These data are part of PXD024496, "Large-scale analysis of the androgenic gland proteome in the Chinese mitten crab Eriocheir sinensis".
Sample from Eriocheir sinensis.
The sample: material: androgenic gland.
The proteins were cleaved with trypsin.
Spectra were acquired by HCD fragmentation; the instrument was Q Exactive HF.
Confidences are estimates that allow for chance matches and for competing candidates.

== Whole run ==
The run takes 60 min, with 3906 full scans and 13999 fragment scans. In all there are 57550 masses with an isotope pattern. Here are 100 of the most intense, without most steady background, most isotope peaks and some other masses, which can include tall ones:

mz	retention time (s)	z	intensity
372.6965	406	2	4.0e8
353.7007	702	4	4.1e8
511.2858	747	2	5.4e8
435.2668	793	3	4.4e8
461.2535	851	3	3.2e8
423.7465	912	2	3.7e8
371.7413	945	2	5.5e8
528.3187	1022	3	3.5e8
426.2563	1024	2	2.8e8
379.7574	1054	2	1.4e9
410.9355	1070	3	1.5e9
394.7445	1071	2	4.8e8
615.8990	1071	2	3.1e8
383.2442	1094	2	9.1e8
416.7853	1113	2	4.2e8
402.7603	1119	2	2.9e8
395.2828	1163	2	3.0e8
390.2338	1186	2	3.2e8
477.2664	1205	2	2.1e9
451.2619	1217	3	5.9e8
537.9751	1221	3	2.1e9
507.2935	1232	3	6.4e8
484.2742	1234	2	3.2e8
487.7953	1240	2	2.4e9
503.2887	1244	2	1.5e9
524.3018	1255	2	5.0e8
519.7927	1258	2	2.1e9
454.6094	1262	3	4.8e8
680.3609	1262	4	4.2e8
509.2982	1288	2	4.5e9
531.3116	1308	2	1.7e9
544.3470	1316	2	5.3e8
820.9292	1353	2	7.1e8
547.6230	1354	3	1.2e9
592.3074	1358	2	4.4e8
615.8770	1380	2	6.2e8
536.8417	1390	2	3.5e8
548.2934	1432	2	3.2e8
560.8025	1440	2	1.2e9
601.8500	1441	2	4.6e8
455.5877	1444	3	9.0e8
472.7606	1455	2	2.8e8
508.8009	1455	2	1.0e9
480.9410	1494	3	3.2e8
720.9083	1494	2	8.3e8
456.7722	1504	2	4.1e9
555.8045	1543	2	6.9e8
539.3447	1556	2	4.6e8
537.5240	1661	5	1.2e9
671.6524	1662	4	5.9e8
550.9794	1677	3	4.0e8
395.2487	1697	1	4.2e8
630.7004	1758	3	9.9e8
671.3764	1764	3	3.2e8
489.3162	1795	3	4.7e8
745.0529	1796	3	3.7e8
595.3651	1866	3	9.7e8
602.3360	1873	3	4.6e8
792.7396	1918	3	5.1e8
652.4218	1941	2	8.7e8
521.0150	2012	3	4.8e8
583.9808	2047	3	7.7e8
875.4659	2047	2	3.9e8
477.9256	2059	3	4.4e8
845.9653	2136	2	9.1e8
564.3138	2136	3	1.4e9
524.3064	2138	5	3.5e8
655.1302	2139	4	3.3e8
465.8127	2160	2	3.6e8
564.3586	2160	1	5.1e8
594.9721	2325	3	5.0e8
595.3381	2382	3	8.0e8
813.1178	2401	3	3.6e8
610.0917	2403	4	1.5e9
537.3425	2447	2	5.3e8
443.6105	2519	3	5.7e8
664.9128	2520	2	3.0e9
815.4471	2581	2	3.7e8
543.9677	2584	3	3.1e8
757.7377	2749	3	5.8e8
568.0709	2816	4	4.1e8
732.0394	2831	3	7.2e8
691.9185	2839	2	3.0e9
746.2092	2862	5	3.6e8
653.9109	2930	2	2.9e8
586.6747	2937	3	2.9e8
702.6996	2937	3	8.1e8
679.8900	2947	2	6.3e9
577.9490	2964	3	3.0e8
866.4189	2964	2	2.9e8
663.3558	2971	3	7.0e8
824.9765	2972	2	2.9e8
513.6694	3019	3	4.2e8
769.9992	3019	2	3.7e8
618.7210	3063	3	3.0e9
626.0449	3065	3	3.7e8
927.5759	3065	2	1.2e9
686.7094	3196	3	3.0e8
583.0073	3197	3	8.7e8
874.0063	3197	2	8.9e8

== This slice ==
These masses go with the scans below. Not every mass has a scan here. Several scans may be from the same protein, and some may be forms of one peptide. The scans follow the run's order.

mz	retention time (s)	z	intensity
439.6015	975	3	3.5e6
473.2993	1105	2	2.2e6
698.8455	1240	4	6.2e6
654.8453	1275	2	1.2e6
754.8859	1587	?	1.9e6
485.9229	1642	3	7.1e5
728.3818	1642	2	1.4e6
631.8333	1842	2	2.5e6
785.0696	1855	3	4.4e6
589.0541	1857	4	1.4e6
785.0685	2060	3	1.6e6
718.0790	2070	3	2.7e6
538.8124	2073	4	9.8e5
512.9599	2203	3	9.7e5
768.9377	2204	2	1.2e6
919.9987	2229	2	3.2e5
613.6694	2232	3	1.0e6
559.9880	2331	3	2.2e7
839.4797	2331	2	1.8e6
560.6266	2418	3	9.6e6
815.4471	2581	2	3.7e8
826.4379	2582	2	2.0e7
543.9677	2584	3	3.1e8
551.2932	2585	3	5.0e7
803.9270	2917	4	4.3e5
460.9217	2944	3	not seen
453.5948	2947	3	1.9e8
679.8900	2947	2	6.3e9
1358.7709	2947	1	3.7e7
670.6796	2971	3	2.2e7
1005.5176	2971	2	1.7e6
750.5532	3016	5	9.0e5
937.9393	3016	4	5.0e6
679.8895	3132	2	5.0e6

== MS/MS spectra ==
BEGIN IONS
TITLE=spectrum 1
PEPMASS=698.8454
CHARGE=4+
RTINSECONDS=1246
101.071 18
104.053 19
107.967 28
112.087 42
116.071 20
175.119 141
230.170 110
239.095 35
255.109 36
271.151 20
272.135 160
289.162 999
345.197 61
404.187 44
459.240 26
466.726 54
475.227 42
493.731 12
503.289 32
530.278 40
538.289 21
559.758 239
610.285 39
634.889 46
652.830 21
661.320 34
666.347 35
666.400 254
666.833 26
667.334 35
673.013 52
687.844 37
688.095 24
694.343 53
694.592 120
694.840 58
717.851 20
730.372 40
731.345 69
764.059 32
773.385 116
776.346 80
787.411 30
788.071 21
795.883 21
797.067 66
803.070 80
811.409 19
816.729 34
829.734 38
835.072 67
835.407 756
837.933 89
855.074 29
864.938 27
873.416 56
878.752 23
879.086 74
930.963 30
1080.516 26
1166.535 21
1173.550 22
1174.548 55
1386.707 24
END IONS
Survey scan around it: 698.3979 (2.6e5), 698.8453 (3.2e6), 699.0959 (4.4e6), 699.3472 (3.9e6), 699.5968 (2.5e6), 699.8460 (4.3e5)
Assignments:
  175.119 y1 +R
  289.162 y2 +N
  404.187 y3 +N[Deamidated]
  475.227 y4 +A
  538.289 y7++ +NK[TMT6plex]E
  666.347 y9++ +QQ
  787.411 y11++ +LE
  837.933 y12++ +T
  930.963 y14++ +AD
  673.013 y15+++ +R
  816.729 y19+++
  345.197 b1 +[TMT6plex]-D
  459.240 b2 +N
  530.278 b3 +A
  661.320 b4 +M
  776.346 b5 +D
  466.726 b6++ +R
  559.758 b8++ +AD
  610.285 b9++ +T
  731.345 b11++ +LE
  730.372 b15+++
  773.385 b16+++ +E
  797.067 b17+++ +A
  835.407 b18+++ +N[Deamidated]
  873.416 b19+++ +N
  271.151 y2-H2O
  272.135 y2-NH3
  493.731 b7-NH3++
  694.343 p-H2O++++
  694.592 p-NH3++++
  101.071 imm(Q)
  104.053 imm(M)
  112.087 imm(R-NH3)
  230.170 whole tag
  694.840 p-NH3++++ iso1
Best match: [TMT6plex]-DNAMDRADTLEQQNK[TMT6plex]EAN[Deamidated]NR
Conf.: confident
Source protein: Tropomyosin (A4URH3, Eriocheir sinensis)

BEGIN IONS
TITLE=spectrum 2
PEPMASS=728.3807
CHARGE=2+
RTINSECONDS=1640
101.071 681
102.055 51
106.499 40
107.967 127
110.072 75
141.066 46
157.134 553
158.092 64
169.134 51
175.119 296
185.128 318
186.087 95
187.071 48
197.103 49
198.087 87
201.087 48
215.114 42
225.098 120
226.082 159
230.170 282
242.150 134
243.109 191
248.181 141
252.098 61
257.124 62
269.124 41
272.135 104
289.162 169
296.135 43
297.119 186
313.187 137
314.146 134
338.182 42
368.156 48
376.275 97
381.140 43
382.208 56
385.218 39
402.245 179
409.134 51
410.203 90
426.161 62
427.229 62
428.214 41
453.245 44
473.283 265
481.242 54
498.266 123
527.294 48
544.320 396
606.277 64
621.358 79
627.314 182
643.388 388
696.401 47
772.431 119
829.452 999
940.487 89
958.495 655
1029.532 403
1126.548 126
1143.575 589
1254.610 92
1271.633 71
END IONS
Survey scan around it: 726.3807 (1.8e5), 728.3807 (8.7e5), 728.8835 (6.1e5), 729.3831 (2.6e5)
Assignments:
  175.119 y1 +R
  289.162 y2 +N
  402.245 y3 +L
  473.283 y4 +A
  544.320 y5 +A
  643.388 y6 +V
  772.431 y7 +E
  829.452 y8 +G
  958.495 y9 +E
  1029.532 y10 +A
  1143.575 y11 +N
  1271.633 y12 +Q
  185.128 b2 +AL
  313.187 b3 +Q
  427.229 b4 +N
  498.266 b5 +A
  627.314 b6 +E
  158.092 y1-NH3
  272.135 y2-NH3
  385.218 y3-NH3
  527.294 y5-NH3
  940.487 y9-H2O
  1126.548 y11-NH3
  1254.610 y12-NH3
  410.203 b4-NH3
  481.242 b5-NH3
  157.134 a2
  186.087 int NA
  187.071 int EG
  201.087 int AE
  215.114 int QN-CO
  242.150 int LQ
  243.109 int QN
  314.146 int QNA
  101.071 imm(Q)
  102.055 imm(E)
Best match: ALQNAEGEVAALNR
Conf.: confident
Source protein: Tropomyosin (A4URH3, Eriocheir sinensis)

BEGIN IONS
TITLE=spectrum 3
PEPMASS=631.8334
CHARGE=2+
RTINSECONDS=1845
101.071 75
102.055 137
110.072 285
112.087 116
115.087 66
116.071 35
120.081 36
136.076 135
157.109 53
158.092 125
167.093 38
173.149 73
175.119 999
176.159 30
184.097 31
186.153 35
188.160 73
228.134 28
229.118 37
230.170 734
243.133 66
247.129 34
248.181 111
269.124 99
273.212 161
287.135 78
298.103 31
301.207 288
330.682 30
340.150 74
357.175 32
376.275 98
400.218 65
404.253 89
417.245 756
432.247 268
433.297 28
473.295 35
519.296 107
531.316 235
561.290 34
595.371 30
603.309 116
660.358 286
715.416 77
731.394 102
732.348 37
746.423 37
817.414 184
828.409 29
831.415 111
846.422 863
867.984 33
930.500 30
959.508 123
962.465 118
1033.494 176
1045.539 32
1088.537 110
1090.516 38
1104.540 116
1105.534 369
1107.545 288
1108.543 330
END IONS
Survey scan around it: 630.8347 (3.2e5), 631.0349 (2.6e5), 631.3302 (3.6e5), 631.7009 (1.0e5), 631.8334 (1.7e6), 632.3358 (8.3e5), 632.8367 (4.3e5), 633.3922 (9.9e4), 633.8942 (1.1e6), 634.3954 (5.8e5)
Assignments:
  175.119 y1 +R
  417.245 y3 +LE
  603.309 y5 +AD
  732.348 y6 +E
  831.415 y7 +V
  962.465 y8 +M
  301.207 b1 +[TMT6plex]-A
  432.247 b2 +M
  531.316 b3 +V
  660.358 b4 +E
  731.394 b5 +A
  846.422 b6 +D
  959.508 b7 +L
  157.109 y1-H2O
  158.092 y1-NH3
  287.135 y2-NH3
  400.218 y3-NH3
  828.409 b6-H2O
  273.212 a1
  404.253 a2
  229.118 int VE
  243.133 int LE
  102.055 imm(E)
  112.087 imm(R-NH3)
  230.170 whole tag
Best match: [TMT6plex]-AMVEADLER
Conf.: confident
Source protein: Tropomyosin (A4URH3, Eriocheir sinensis)

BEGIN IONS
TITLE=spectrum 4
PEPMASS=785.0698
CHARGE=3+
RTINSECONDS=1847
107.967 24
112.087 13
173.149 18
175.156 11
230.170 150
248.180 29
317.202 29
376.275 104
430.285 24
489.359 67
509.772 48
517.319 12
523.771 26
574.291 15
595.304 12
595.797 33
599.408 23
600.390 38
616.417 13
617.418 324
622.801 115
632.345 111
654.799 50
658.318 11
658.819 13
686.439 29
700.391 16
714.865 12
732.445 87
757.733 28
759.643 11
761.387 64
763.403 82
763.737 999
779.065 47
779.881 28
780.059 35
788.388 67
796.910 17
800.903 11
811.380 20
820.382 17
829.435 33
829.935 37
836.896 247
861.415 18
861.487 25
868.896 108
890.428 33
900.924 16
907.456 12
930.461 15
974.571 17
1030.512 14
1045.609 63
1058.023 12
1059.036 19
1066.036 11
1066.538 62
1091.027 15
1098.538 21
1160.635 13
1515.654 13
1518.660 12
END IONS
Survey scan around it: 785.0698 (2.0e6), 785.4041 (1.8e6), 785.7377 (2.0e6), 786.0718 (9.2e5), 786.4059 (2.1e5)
Assignments:
  376.275 y1 +K[TMT6plex]
  489.359 y2 +L
  617.418 y3 +Q
  732.445 y4 +N[Deamidated]
  861.487 y5 +E
  974.571 y6 +L
  1045.609 y7 +A
  1160.635 y8 +D
  796.910 y11++ +ERM[Oxidation]
  317.202 b1 +[TMT6plex]-S
  430.285 b2 +L
  517.319 b3 +S
  632.345 b4 +D
  761.387 b5 +E
  890.428 b6 +E
  523.771 b7++ +R
  654.799 b9++ +M[Oxidation]D
  811.380 b12++ +ALE
  868.896 b13++ +N[Deamidated]
  599.408 y3-H2O
  600.390 y3-NH3
  763.737 p-CH4SO+++
  779.065 p-H2O+++
  112.087 imm(R-NH3)
  230.170 whole tag
Best match: [TMT6plex]-SLSDEERM[Oxidation]DALEN[Deamidated]QLK[TMT6plex]
Conf.: confident
Source protein: Tropomyosin (A4URH3, Eriocheir sinensis)

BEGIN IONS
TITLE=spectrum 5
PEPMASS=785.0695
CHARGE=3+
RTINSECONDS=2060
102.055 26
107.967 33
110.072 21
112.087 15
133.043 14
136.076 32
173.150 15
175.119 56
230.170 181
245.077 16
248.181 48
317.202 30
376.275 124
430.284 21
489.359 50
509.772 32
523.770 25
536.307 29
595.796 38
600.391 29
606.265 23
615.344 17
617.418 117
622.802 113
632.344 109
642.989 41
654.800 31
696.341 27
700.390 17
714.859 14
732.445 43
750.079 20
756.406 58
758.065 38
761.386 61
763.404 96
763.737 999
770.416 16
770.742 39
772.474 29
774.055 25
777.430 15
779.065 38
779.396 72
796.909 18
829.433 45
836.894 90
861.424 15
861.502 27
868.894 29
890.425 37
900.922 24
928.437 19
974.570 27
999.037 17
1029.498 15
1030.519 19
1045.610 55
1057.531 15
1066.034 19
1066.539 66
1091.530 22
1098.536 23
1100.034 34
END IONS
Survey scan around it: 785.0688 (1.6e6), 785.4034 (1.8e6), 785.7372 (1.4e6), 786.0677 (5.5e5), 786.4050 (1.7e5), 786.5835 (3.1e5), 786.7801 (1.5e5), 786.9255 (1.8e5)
The same precursor as scan 4, but 4 min later. Shared peaks include scan 4's b13++, y1, y2, y3, y4, y6, y7 and y11++.
Assignments:
  376.275 y1 +K[TMT6plex]
  489.359 y2 +L
  617.418 y3 +Q
  732.445 y4 +N[Deamidated]
  974.570 y6 +LE
  1045.610 y7 +A
  796.909 y11++
  861.424 y12++ +E
  317.202 b1 +[TMT6plex]-S
  430.284 b2 +L
  632.344 b4 +SD
  761.386 b5 +E
  890.425 b6 +E
  523.770 b7++ +R
  654.800 b9++ +M[Oxidation]D
  868.894 b13++
  600.391 y3-NH3
  829.433 y12-CH4SO++
  1029.498 b7-NH3
  763.737 p-CH4SO+++
  779.065 p-H2O+++
  779.396 p-NH3+++
  102.055 imm(E)
  112.087 imm(R-NH3)
  230.170 whole tag
Best match: [TMT6plex]-SLSDEERM[Oxidation]DALEN[Deamidated]QLK[TMT6plex]
Conf.: confident
Source protein: Tropomyosin (A4URH3, Eriocheir sinensis)

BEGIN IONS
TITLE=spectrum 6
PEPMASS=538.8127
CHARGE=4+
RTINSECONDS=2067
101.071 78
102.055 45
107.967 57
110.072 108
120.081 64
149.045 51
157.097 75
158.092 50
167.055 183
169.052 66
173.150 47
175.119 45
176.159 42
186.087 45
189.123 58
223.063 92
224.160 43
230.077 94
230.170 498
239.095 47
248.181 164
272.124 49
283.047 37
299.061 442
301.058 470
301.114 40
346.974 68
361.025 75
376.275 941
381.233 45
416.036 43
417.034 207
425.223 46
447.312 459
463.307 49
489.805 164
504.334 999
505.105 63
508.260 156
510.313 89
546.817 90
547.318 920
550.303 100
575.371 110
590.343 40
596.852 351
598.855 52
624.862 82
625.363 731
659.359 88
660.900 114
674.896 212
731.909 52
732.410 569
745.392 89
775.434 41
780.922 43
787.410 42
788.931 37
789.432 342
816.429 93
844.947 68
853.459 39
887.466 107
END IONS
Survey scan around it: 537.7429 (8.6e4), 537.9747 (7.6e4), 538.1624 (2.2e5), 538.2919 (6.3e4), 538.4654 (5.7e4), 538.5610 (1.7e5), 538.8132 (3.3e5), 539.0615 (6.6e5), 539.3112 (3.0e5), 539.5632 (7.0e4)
Assignments:
  376.275 y1 +K[TMT6plex]
  447.312 y2 +A
  224.160 y2++
  504.334 y3 +G
  575.371 y4 +A
  508.260 b2 +[TMT6plex]-YD
  489.805 b4++ +IK[TMT6plex]
  547.318 b5++ +D
  596.852 b6++ +V
  625.363 b7++ +G
  674.896 b8++ +V
  732.410 b9++ +D
  789.432 b10++ +N
  853.459 b12++ +AG
  787.410 y6-NH3
  780.922 b10-NH3++
  816.429 b11-NH3++
  844.947 b12-NH3++
  157.097 int VG
  158.092 int NA-CO
  186.087 int NA
  230.077 int DN
  272.124 int DVG
  301.114 int DNA
  230.170 whole tag
Best match: [TMT6plex]-YDIK[TMT6plex]DVGVDNAGAK[TMT6plex]
Conf.: confident
Source protein: Maltose/maltodextrin-binding periplasmic protein (malE, P0AEX9, Escherichia coli)

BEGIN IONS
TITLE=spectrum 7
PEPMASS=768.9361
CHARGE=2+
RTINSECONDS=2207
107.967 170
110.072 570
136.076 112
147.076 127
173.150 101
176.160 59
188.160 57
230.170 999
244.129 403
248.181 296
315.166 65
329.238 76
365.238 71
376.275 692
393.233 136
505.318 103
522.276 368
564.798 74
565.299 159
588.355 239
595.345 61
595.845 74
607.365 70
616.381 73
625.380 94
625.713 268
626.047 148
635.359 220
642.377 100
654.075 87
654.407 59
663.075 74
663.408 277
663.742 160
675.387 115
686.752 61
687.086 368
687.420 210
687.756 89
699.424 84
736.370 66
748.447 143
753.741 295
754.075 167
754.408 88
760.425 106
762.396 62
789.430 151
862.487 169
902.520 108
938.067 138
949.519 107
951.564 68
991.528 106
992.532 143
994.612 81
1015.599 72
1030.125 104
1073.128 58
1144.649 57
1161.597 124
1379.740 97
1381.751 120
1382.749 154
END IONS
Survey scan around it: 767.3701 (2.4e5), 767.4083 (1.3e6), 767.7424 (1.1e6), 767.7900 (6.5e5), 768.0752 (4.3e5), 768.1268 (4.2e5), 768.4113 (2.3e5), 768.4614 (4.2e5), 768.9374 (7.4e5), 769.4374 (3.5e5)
Assignments:
  376.275 y1 +K[TMT6plex]
  588.355 y3 +PD
  675.387 y4 +S
  789.430 y5 +N
  902.520 y6 +L
  1015.599 y7 +I
  1144.649 y8 +E
  393.233 b1 +[TMT6plex]-Y
  522.276 b2 +E
  635.359 b3 +I
  748.447 b4 +L
  862.487 b5 +N
  949.519 b6 +S
  1161.597 b8 +PD
  365.238 a1
  607.365 a3
  760.425 p-NH3++
  315.166 int LNS
  136.076 imm(Y)
  230.170 whole tag
Best match: [TMT6plex]-YEILNSPDK[TMT6plex]
Conf.: confident
Source protein: 14-3-3 protein zeta (K7P5U0, Eriocheir sinensis)

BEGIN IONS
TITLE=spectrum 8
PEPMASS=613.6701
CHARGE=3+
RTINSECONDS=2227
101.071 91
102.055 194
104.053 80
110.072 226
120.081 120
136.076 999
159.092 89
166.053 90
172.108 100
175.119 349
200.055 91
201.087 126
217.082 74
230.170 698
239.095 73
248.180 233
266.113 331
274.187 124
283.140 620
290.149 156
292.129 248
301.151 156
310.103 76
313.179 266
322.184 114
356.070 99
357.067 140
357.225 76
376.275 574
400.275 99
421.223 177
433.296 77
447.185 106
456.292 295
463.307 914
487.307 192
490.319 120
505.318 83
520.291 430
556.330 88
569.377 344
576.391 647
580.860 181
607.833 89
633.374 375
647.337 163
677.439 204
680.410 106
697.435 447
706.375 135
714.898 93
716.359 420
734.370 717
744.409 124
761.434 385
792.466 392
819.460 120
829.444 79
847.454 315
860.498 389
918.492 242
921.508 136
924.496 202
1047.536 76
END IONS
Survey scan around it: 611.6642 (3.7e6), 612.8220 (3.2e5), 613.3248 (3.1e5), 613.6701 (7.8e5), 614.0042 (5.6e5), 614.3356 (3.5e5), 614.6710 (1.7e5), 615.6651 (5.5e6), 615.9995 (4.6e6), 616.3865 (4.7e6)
Assignments:
  376.275 y1 +K[TMT6plex]
  463.307 y2 +S
  576.391 y3 +L
  677.439 y4 +T
  792.466 y5 +N[Deamidated]
  921.508 y6 +E
  400.275 b2 +[TMT6plex]-GL
  487.307 b3 +S
  647.337 b4 +C[Carbamidomethyl]
  734.370 b5 +S
  847.454 b6 +L
  918.492 b7 +A
  1047.536 b8 +E
  716.359 b5-H2O
  829.444 b6-H2O
  706.375 a5
  819.460 a6
  102.055 imm(E)
  230.170 whole tag
Best match: [TMT6plex]-GLSC[Carbamidomethyl]SLAEN[Deamidated]TLSK[TMT6plex]
Conf.: confident
Source protein: Peroxiredoxin-5 (Prx5, A0A7G3WD94, Eriocheir sinensis)

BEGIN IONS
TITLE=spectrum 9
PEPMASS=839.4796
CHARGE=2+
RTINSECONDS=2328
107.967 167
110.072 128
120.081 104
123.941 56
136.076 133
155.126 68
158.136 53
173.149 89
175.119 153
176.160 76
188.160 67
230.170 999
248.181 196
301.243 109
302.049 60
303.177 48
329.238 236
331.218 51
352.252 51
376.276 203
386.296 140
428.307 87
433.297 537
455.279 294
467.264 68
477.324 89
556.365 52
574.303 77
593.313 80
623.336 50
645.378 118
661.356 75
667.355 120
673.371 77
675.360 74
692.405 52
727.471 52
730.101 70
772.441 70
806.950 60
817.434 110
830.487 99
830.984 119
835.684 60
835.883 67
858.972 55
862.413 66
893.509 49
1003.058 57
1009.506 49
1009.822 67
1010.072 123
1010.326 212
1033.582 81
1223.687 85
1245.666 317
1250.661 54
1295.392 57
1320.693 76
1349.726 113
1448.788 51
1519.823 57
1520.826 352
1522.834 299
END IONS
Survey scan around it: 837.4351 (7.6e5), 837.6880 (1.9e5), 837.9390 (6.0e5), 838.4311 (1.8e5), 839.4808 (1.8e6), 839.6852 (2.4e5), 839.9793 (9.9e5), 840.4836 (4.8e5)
Assignments:
  376.276 y1 +K[TMT6plex]
  433.297 y2 +G
  645.378 y4 +PD
  1009.506 y7 +NVE[Cation:Na]
  1250.661 y9 +QL
  1349.726 y10 +V
  675.360 y10++
  329.238 b1 +[TMT6plex]-V
  428.307 b2 +V
  556.365 b3 +Q
  1033.582 b7
  1245.666 b9 +PD
  301.243 a1
  230.170 whole tag
Best match: [TMT6plex]-VVQLNVEPDGK[TMT6plex] plus a sodium ion in place of a proton (+21.982 Da), site not determined
Conf.: probable
Source protein: Peroxiredoxin-5 (Prx5, A0A7G3WD94, Eriocheir sinensis)

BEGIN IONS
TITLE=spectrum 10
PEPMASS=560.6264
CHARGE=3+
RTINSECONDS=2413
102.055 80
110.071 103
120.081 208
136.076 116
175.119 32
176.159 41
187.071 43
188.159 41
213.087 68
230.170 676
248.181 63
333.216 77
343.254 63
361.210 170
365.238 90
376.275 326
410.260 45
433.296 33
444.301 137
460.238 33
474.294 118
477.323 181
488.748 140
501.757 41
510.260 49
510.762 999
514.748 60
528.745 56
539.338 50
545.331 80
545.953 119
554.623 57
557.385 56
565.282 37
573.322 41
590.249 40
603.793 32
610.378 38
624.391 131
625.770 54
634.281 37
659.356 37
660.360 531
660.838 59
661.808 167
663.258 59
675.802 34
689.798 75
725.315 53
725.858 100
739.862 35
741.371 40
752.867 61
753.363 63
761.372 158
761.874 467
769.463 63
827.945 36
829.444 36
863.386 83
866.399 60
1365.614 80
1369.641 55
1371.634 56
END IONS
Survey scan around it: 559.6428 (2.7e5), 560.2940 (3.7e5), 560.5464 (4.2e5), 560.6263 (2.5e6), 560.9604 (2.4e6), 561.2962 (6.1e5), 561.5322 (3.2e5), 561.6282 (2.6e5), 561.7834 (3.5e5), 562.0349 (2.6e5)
Assignments:
  376.275 y1 +K[TMT6plex]
  477.323 y2 +T
  624.391 y3 +F
  460.238 y6++ +SGE[Cation:Na]
  510.762 y7++ +T
  603.793 y9++ +AD
  361.210 b1 +[TMT6plex]-M
  474.294 b2 +L
  545.331 b3 +A
  660.360 b4 +D
  501.757 y7-H2O++
  333.216 a1
  554.623 p-H2O+++
  187.071 int AD
  120.081 imm(F)
  230.170 whole tag
Best match: [TMT6plex]-MLADTSGEFTK[TMT6plex] with a sodium ion in place of a proton (+21.982 Da) (unlocalised)
Conf.: probable
Source protein: Peroxiredoxin-5 (Prx5, A0A7G3WD94, Eriocheir sinensis)

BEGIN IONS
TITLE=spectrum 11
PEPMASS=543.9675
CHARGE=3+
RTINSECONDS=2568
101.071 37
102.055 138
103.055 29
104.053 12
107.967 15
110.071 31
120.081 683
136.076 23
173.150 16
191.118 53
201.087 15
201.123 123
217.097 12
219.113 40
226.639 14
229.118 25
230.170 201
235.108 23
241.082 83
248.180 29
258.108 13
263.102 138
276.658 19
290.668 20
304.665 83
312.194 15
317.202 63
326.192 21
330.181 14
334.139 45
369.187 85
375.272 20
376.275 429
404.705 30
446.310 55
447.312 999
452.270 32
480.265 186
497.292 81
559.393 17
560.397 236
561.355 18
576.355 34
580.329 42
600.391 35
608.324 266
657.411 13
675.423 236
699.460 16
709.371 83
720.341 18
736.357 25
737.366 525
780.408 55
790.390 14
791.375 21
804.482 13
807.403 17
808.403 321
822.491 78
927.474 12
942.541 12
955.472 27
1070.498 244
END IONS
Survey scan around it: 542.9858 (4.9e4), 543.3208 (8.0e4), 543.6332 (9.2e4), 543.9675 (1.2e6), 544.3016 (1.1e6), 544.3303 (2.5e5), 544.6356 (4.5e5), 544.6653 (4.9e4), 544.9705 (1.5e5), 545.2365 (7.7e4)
Assignments:
  376.275 y1 +K[TMT6plex]
  447.312 y2 +A
  560.397 y3 +I
  675.423 y4 +D
  822.491 y5 +F
  317.202 b1 +[TMT6plex]-S
  480.265 b2 +Y
  608.324 b3 +Q
  737.366 b4 +E
  808.403 b5 +A
  955.472 b6 +F
  1070.498 b7 +D
  657.411 y4-H2O
  804.482 y5-H2O
  720.341 b4-NH3
  790.390 b5-H2O
  791.375 b5-NH3
  452.270 a2
  580.329 a3
  709.371 a4
  780.408 a5
  927.474 a6
  191.118 int AF-CO
  201.087 int EA
  201.123 int DI-CO
  219.113 int AF
  229.118 int DI
  235.108 int FD-CO
  258.108 int QE
  263.102 int FD
  334.139 int AFD
  101.071 imm(Q)
  102.055 imm(E)
  120.081 imm(F)
  136.076 imm(Y)
  230.170 whole tag
Best match: [TMT6plex]-SYQEAFDIAK[TMT6plex]
Conf.: confident
Source protein: 14-3-3 protein zeta (K7P5U0, Eriocheir sinensis)

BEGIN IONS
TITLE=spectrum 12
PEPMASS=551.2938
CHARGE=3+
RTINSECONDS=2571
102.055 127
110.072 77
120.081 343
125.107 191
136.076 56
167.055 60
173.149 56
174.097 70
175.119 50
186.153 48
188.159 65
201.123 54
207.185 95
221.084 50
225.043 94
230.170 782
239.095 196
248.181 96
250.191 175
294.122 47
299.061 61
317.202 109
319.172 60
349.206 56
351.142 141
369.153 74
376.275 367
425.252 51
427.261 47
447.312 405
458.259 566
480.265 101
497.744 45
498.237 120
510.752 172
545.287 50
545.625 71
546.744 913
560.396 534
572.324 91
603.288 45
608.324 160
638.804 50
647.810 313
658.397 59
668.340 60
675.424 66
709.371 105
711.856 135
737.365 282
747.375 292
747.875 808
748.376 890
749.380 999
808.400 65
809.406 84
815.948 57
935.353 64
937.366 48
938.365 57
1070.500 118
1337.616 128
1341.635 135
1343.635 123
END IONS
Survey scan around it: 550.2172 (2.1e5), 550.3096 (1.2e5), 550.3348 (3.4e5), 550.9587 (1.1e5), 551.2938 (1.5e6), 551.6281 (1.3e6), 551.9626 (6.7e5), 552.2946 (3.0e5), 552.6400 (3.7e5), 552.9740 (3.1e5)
Relative to scan 11, this peptide measures about 21.98 Da heavier. Recurring here: that scan's b1, b2, b3, b4, b5, y1, y2 and y3.
Assignments:
  376.275 y1 +K[TMT6plex]
  447.312 y2 +A
  560.396 y3 +I
  349.206 y4++ +D[Cation:Na]
  458.259 y6++ +AF
  668.340 y9++ +YQE
  317.202 b1 +[TMT6plex]-S
  480.265 b2 +Y
  608.324 b3 +Q
  737.365 b4 +E
  808.400 b5 +A
  709.371 a4
  545.287 p-H2O+++
  545.625 p-NH3+++
  102.055 imm(E)
  120.081 imm(F)
  136.076 imm(Y)
  230.170 whole tag
Best match: [TMT6plex]-SYQEAFDIAK[TMT6plex] and a sodium ion in place of a proton (+21.982 Da), position not fixed by the fragments
Conf.: probable
Source protein: 14-3-3 protein zeta (K7P5U0, Eriocheir sinensis)

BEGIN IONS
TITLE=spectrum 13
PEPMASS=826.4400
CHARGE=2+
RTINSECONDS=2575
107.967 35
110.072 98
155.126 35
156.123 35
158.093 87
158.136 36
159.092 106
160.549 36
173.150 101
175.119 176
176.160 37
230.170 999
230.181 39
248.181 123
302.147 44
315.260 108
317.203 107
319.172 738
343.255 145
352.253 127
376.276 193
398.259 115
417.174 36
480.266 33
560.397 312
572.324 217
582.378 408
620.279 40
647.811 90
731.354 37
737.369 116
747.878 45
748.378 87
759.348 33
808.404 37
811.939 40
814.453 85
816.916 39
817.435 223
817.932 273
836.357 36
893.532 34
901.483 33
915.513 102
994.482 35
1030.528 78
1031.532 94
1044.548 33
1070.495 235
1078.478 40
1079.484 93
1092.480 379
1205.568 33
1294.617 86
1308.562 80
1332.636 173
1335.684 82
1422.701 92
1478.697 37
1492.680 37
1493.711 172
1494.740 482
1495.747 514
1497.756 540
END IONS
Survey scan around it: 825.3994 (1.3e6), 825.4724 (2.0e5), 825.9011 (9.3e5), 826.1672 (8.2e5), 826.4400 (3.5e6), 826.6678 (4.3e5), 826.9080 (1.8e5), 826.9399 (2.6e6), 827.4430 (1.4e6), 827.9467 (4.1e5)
The same neutral mass as scan 12, at another charge and at about the same time. Shared peaks include that scan's b1, b2, b4, b5, y1 and y3.
Assignments:
  376.276 y1 +K[TMT6plex]
  560.397 y3 +IA
  915.513 y6 +AFD[Cation:Na]
  1044.548 y7 +E
  1335.684 y9 +YQ
  317.203 b1 +[TMT6plex]-S
  480.266 b2 +Y
  737.369 b4 +QE
  808.404 b5 +A
  1092.480 b7 +FD[Cation:Na]
  1205.568 b8 +I
  817.435 p-H2O++
  817.932 p-NH3++
  230.170 whole tag
Best match: [TMT6plex]-SYQEAFDIAK[TMT6plex] with a sodium ion in place of a proton (+21.982 Da) (unlocalised)
Conf.: probable
Source protein: 14-3-3 protein zeta (K7P5U0, Eriocheir sinensis)

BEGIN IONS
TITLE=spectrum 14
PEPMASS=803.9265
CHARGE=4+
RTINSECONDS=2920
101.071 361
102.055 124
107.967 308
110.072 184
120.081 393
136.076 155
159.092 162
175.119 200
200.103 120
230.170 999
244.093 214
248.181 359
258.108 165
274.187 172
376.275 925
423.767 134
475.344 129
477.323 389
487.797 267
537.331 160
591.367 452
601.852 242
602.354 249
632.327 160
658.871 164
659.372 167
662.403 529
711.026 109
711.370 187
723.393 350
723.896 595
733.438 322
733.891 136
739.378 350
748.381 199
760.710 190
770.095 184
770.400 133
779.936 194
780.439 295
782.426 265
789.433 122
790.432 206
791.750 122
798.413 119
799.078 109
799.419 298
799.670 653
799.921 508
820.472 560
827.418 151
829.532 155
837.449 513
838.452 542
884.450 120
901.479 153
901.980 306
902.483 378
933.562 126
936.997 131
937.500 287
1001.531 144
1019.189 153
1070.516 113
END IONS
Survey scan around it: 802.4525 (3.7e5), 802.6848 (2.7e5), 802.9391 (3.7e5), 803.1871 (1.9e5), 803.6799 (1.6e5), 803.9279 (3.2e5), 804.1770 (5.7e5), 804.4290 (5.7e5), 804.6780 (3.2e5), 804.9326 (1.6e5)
Assignments:
  376.275 y1 +K[TMT6plex]
  477.323 y2 +T
  591.367 y3 +N
  662.403 y4 +A
  733.438 y5 +A
  820.472 y6 +S
  933.562 y7 +L
  770.400 y12++
  884.450 y14++ +LD
  1070.516 y17++ +ENE
  423.767 b3++ +[TMT6plex]-K[TMT6plex]MQ
  487.797 b4++ +Q
  537.331 b5++ +V
  601.852 b6++ +E
  658.871 b7++ +N
  723.393 b8++ +E
  779.936 b9++ +L
  837.449 b10++ +D
  901.479 b11++ +Q
  936.997 b12++ +A
  799.419 p-H2O++++
  799.670 p-NH3++++
  101.071 imm(Q)
  102.055 imm(E)
  230.170 whole tag
  602.354 b6++ iso1
  659.372 b7++ iso1
  723.896 b8++ iso1
  780.439 b9++ iso1
  799.921 p-NH3++++ iso1
  901.980 b11++ iso1
  902.483 b11++ iso2
  937.500 b12++ iso1
Best match: [TMT6plex]-K[TMT6plex]MQQVENELDQAQEQLSAANTK[TMT6plex] with a sodium ion in place of a proton (+21.982 Da); the site is not settled
Conf.: probable
Source protein: Tropomyosin (A4URH3, Eriocheir sinensis)

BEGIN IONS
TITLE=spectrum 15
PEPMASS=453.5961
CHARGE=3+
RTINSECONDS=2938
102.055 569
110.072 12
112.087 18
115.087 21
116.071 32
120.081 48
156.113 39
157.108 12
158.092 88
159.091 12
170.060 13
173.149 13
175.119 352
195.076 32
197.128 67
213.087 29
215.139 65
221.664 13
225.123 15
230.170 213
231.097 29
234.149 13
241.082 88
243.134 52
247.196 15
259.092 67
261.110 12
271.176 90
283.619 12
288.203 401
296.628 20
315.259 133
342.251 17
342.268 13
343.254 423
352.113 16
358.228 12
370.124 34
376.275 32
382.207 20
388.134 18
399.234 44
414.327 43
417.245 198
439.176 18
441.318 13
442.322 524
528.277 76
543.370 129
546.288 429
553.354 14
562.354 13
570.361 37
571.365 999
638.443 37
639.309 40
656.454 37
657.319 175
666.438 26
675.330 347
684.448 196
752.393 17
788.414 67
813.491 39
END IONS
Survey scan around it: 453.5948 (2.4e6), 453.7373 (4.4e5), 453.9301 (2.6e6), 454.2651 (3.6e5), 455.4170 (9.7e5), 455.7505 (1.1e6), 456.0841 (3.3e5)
Assignments:
  175.119 y1 +R
  288.203 y2 +L
  417.245 y3 +E
  546.288 y4 +E
  675.330 y5 +E
  788.414 y6 +L
  343.254 b1 +[TMT6plex]-I
  442.322 b2 +V
  571.365 b3 +E
  684.448 b4 +L
  813.491 b5 +E
  157.108 y1-H2O
  158.092 y1-NH3
  271.176 y2-NH3
  399.234 y3-H2O
  528.277 y4-H2O
  657.319 y5-H2O
  553.354 b3-H2O
  666.438 b4-H2O
  315.259 a1
  414.327 a2
  543.370 a3
  656.454 a4
  215.139 int EL-CO
  225.123 int EL-H2O
  231.097 int EE-CO
  241.082 int EE-H2O
  243.134 int EL
  259.092 int EE
  370.124 int EEE-H2O
  388.134 int EEE
  102.055 imm(E)
  112.087 imm(R-NH3)
  230.170 whole tag
Best match: [TMT6plex]-IVELEEELR
Conf.: confident
Source protein: Tropomyosin (A4URH3, Eriocheir sinensis)

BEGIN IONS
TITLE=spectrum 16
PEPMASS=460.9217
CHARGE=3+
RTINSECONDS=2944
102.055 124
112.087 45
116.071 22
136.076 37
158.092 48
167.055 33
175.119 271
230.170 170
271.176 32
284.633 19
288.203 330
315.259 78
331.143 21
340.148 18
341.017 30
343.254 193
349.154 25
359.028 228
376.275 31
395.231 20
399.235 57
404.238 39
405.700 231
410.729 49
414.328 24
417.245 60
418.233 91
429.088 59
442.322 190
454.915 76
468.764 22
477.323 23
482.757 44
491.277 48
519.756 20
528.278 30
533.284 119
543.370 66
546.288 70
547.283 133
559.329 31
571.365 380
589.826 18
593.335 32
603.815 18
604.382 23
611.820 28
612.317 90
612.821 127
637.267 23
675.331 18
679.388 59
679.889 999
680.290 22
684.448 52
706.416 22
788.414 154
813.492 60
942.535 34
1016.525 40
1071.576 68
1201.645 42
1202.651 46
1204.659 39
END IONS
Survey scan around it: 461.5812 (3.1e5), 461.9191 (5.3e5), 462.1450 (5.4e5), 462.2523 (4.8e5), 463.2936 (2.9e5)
Compared with scan 15, the neutral mass is about 21.98 Da heavier. Recurring here: scan 15's b1, b2, b3, b4, y1, y2, y3 and y4.
Assignments:
  175.119 y1 +R
  288.203 y2 +L
  417.245 y3 +E
  546.288 y4 +E
  405.700 y6++ +LE[Cation:Na]
  519.756 y8++ +VE
  343.254 b1 +[TMT6plex]-I
  442.322 b2 +V
  571.365 b3 +E
  684.448 b4 +L
  158.092 y1-NH3
  271.176 y2-NH3
  399.235 y3-H2O
  528.278 y4-H2O
  680.290 y5-NH3
  315.259 a1
  414.328 a2
  543.370 a3
  454.915 p-H2O+++
  102.055 imm(E)
  112.087 imm(R-NH3)
  230.170 whole tag
Best match: [TMT6plex]-IVELEEELR with a sodium ion in place of a proton (+21.982 Da) (unlocalised)
Conf.: probable
Source protein: Tropomyosin (A4URH3, Eriocheir sinensis)

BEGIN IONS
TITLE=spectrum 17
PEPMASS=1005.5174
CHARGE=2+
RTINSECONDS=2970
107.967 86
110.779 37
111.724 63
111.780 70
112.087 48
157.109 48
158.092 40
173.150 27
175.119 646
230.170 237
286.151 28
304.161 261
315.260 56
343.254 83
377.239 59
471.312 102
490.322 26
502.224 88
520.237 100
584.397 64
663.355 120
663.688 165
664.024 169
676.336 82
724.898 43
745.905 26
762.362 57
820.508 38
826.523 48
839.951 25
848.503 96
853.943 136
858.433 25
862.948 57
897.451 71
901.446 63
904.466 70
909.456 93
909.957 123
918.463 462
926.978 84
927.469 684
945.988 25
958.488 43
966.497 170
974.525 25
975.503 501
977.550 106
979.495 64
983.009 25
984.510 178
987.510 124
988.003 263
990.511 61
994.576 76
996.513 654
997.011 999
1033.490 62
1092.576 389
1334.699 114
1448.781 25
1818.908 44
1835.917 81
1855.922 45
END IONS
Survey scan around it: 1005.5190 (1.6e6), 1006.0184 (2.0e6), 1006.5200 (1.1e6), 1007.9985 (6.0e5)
Assignments:
  175.119 y1 +R
  304.161 y2 +E
  520.237 y4 +SE
  676.336 y5 +R
  918.463 y7 +LE
  1033.490 y8 +D
  343.254 b1 +[TMT6plex]-I
  471.312 b2 +Q
  584.397 b3 +L
  848.503 b5 +LE[Cation:Na]
  977.550 b6 +E
  1092.576 b7 +D
  1334.699 b9 +LE
  745.905 b10++ +R
  853.943 b12++ +SE
  1835.917 b13 +E
  157.109 y1-H2O
  158.092 y1-NH3
  286.151 y2-H2O
  502.224 y4-H2O
  1818.908 b13-NH3
  909.456 b13-H2O++
  909.957 b13-NH3++
  315.260 a1
  820.508 a5
  996.513 p-H2O++
  997.011 p-NH3++
  112.087 imm(R-NH3)
  230.170 whole tag
Best match: [TMT6plex]-IQLLEEDLERSEER and a sodium ion in place of a proton (+21.982 Da), position not fixed by the fragments
Conf.: probable
Source protein: Tropomyosin (A4URH3, Eriocheir sinensis)

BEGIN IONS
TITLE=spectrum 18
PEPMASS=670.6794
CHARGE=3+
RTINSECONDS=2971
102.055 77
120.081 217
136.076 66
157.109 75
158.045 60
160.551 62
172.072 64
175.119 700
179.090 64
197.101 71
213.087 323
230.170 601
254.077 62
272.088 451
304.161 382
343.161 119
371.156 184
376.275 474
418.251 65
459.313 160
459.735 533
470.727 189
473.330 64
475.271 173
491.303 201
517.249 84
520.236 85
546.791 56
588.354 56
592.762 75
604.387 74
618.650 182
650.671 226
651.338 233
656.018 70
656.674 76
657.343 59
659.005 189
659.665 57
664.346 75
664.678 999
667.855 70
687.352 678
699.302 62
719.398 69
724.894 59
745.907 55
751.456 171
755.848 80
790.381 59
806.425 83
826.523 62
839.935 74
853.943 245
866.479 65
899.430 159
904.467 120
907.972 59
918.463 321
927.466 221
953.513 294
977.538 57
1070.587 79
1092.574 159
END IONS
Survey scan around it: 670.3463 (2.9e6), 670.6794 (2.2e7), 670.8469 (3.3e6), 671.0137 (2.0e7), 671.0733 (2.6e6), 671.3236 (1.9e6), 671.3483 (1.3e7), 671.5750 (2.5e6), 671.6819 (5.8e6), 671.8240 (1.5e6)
Assignments:
  175.119 y1 +R
  304.161 y2 +E
  520.236 y4 +SE
  918.463 y7 +LER
  459.735 y7++
  517.249 y8++ +D
  592.762 y9++ +E[Cation:Na]
  826.523 b5
  1092.574 b7 +E[Cation:Na]D
  745.907 b10++ +LER
  853.943 b12++ +SE
  157.109 y1-H2O
  664.678 p-H2O+++
  102.055 imm(E)
  230.170 whole tag
Best match: [TMT6plex]-IQLLEEDLERSEER + a sodium ion in place of a proton (+21.982 Da) (site open)
Conf.: possible
Source protein: Tropomyosin (A4URH3, Eriocheir sinensis), if the peptide is right

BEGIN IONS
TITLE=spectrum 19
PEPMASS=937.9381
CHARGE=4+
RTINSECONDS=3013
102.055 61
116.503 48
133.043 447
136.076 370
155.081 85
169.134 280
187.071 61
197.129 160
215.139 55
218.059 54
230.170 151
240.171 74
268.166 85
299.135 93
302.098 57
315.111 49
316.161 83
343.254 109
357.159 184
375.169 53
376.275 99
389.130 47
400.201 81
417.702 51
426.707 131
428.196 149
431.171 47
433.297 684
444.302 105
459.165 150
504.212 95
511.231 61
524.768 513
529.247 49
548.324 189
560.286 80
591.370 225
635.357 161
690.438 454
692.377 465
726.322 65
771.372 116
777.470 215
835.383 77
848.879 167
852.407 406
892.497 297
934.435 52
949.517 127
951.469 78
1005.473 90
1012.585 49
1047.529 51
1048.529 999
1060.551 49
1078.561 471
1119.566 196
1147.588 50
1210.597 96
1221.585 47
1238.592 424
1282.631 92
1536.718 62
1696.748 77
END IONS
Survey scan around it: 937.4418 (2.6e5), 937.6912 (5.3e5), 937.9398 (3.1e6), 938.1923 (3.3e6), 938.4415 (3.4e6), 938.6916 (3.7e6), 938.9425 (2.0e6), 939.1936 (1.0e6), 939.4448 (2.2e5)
Assignments:
  376.275 y1 +K[TMT6plex]
  433.297 y2 +G
  548.324 y3 +D
  635.357 y4 +S
  692.377 y5 +G
  852.407 y6 +C[Carbamidomethyl]
  426.707 y6++
  951.469 y7 +V
  1048.529 y8 +P
  524.768 y8++
  1119.566 y9 +A
  560.286 y9++
  1282.631 y10 +Y
  343.254 b1 +[TMT6plex]-L
  444.302 b2 +T
  591.370 b3 +F
  690.438 b4 +V
  777.470 b5 +S
  892.497 b6 +N[Deamidated]
  949.517 b7 +G
  1078.561 b8 +E
  1238.592 b9 +C[Carbamidomethyl]
  1536.718 b12 +PSN
  1696.748 b13 +C[Carbamidomethyl]
  835.383 y6-NH3
  417.702 y6-H2O++
  1060.551 b8-H2O
  1210.597 a9
  155.081 int PG
  169.134 int PV-CO
  187.071 int GE
  197.129 int PV
  215.139 int TL
  218.059 int C[Carbamidomethyl]G
  268.166 int PGI
  299.135 int PSN
  302.098 int N[Deamidated]GE
  315.111 int C[Carbamidomethyl]PG
  357.159 int PVC[Carbamidomethyl]
  375.169 int IC[Carbamidomethyl]T
  389.130 int SN[Deamidated]GE
  428.196 int C[Carbamidomethyl]PGI
  459.165 int C[Carbamidomethyl]PSN
  504.212 int C[Carbamidomethyl]TLE
  529.247 int PGIC[Carbamidomethyl]T
  102.055 imm(E)
  133.043 imm(C(cam))
  136.076 imm(Y)
  230.170 whole tag
Best match: [TMT6plex]-LTFVSN[Deamidated]GEC[Carbamidomethyl]PSNC[Carbamidomethyl]PGIC[Carbamidomethyl]TLEYAPVC[Carbamidomethyl]GSDGK[TMT6plex]
Conf.: confident
Source protein: Kazal-type protease inhibitor (KPI, H6TBL5, Eriocheir sinensis)

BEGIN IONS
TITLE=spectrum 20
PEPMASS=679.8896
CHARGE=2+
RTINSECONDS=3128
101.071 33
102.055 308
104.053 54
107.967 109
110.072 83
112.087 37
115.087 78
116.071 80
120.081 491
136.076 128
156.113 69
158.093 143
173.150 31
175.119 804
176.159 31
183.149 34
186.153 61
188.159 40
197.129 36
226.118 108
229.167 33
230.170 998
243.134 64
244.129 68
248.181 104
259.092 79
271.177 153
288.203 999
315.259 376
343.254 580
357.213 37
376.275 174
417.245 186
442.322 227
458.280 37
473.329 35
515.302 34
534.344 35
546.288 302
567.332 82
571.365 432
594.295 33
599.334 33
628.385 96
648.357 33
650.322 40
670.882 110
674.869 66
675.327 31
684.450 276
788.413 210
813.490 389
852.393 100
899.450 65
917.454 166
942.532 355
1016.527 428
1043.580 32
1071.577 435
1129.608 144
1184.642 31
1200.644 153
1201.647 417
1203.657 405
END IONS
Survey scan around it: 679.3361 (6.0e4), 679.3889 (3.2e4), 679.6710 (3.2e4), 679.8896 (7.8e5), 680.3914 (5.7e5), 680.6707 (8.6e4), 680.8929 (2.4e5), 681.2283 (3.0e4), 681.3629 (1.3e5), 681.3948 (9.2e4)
Same neutral mass as scan 15, in a different charge state, but 3 min later. Recurring here: scan 15's b4, b5, y1, y2, y3, y4, y5 and y6.
Assignments:
  175.119 y1 +R
  288.203 y2 +L
  417.245 y3 +E
  546.288 y4 +E
  675.327 y5 +E
  788.413 y6 +L
  917.454 y7 +E
  1016.527 y8 +V
  343.254 b1 +[TMT6plex]-I
  442.322 b2 +V
  571.365 b3 +E
  684.450 b4 +L
  813.490 b5 +E
  942.532 b6 +E
  1071.577 b7 +E
  158.093 y1-NH3
  271.177 y2-NH3
  899.450 y7-H2O
  315.259 a1
  1043.580 a7
  670.882 p-H2O++
  243.134 int EL
  259.092 int EE
  102.055 imm(E)
  112.087 imm(R-NH3)
  230.170 whole tag
Best match: [TMT6plex]-IVELEEELR
Conf.: confident
Source protein: Tropomyosin (A4URH3, Eriocheir sinensis)

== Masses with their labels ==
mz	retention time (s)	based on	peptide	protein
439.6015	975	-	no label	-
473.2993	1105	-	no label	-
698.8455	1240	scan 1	[TMT6plex]-DNAMDRADTLEQQNK[TMT6plex]EAN[Deamidated]NR	Tropomyosin (A4URH3)
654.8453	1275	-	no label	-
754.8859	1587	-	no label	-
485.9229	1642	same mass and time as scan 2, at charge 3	ALQNAEGEVAALNR	Tropomyosin (A4URH3)
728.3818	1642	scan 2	ALQNAEGEVAALNR	Tropomyosin (A4URH3)
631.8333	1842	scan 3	[TMT6plex]-AMVEADLER	Tropomyosin (A4URH3)
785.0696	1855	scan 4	[TMT6plex]-SLSDEERM[Oxidation]DALEN[Deamidated]QLK[TMT6plex]	Tropomyosin (A4URH3)
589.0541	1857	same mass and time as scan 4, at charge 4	[TMT6plex]-SLSDEERM[Oxidation]DALEN[Deamidated]QLK[TMT6plex]	Tropomyosin (A4URH3)
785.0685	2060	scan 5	[TMT6plex]-SLSDEERM[Oxidation]DALEN[Deamidated]QLK[TMT6plex]	Tropomyosin (A4URH3)
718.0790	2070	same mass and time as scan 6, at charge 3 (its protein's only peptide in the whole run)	[TMT6plex]-YDIK[TMT6plex]DVGVDNAGAK[TMT6plex]	malE (rests on one peptide)
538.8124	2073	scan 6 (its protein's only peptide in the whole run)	[TMT6plex]-YDIK[TMT6plex]DVGVDNAGAK[TMT6plex]	malE (rests on one peptide)
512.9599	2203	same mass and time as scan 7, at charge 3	[TMT6plex]-YEILNSPDK[TMT6plex]	14-3-3 protein zeta (K7P5U0)
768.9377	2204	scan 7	[TMT6plex]-YEILNSPDK[TMT6plex]	14-3-3 protein zeta (K7P5U0)
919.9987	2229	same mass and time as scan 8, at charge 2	[TMT6plex]-GLSC[Carbamidomethyl]SLAEN[Deamidated]TLSK[TMT6plex]	Prx5
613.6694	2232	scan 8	[TMT6plex]-GLSC[Carbamidomethyl]SLAEN[Deamidated]TLSK[TMT6plex]	Prx5
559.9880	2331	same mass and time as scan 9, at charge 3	[TMT6plex]-VVQLNVEPDGK[TMT6plex] with a sodium ion in place of a proton (+21.982 Da); the site is not settled	Prx5
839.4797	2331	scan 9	[TMT6plex]-VVQLNVEPDGK[TMT6plex] + a sodium ion in place of a proton (+21.982 Da) (site open)	Prx5
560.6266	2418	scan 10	[TMT6plex]-MLADTSGEFTK[TMT6plex] with a sodium ion in place of a proton (+21.982 Da) (unlocalised)	Prx5
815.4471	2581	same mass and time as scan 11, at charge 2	[TMT6plex]-SYQEAFDIAK[TMT6plex]	14-3-3 protein zeta (K7P5U0)
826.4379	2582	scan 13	[TMT6plex]-SYQEAFDIAK[TMT6plex] and a sodium ion in place of a proton (+21.982 Da), position not fixed by the fragments	14-3-3 protein zeta (K7P5U0)
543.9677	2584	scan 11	[TMT6plex]-SYQEAFDIAK[TMT6plex]	14-3-3 protein zeta (K7P5U0)
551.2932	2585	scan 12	[TMT6plex]-SYQEAFDIAK[TMT6plex] plus a sodium ion in place of a proton (+21.982 Da), site not determined	14-3-3 protein zeta (K7P5U0)
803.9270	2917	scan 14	[TMT6plex]-K[TMT6plex]MQQVENELDQAQEQLSAANTK[TMT6plex] + a sodium ion in place of a proton (+21.982 Da) (site open)	Tropomyosin (A4URH3)
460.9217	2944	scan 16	[TMT6plex]-IVELEEELR plus a sodium ion in place of a proton (+21.982 Da), site not determined	Tropomyosin (A4URH3)
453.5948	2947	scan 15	[TMT6plex]-IVELEEELR	Tropomyosin (A4URH3)
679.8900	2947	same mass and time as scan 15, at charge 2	[TMT6plex]-IVELEEELR	Tropomyosin (A4URH3)
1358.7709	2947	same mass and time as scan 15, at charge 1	[TMT6plex]-IVELEEELR	Tropomyosin (A4URH3)
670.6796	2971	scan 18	[TMT6plex]-IQLLEEDLERSEER + a sodium ion in place of a proton (+21.982 Da) (site open) (only a guess)	Tropomyosin (A4URH3), if the peptide is right
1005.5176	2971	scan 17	[TMT6plex]-IQLLEEDLERSEER, carrying a sodium ion in place of a proton (+21.982 Da) at an undetermined site	Tropomyosin (A4URH3)
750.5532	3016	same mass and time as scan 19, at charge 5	[TMT6plex]-LTFVSN[Deamidated]GEC[Carbamidomethyl]PSNC[Carbamidomethyl]PGIC[Carbamidomethyl]TLEYAPVC[Carbamidomethyl]GSDGK[TMT6plex]	KPI
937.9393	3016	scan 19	[TMT6plex]-LTFVSN[Deamidated]GEC[Carbamidomethyl]PSNC[Carbamidomethyl]PGIC[Carbamidomethyl]TLEYAPVC[Carbamidomethyl]GSDGK[TMT6plex]	KPI
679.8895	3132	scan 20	[TMT6plex]-IVELEEELR	Tropomyosin (A4URH3)

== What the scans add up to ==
- Scans 1, 2, 3, 4, 5, 14, 15, 16, 17 and 20: 7 peptides of Tropomyosin (A4URH3, Eriocheir sinensis). These scans cover residues 16-35, 49-70, 77-90, 92-105, 134-149, 170-178 and 190-198 of its 284 residues. Scan 18 may belong here too.
- Scans 7, 11, 12 and 13: 2 peptides of 14-3-3 protein zeta (K7P5U0, Eriocheir sinensis). These scans cover residues 149-158 and 180-188 of its 247 residues.
- Scans 8, 9 and 10: 3 peptides of Peroxiredoxin-5 (Prx5, A0A7G3WD94, Eriocheir sinensis). These scans cover residues 121-131 and 159-182 of its 183 residues.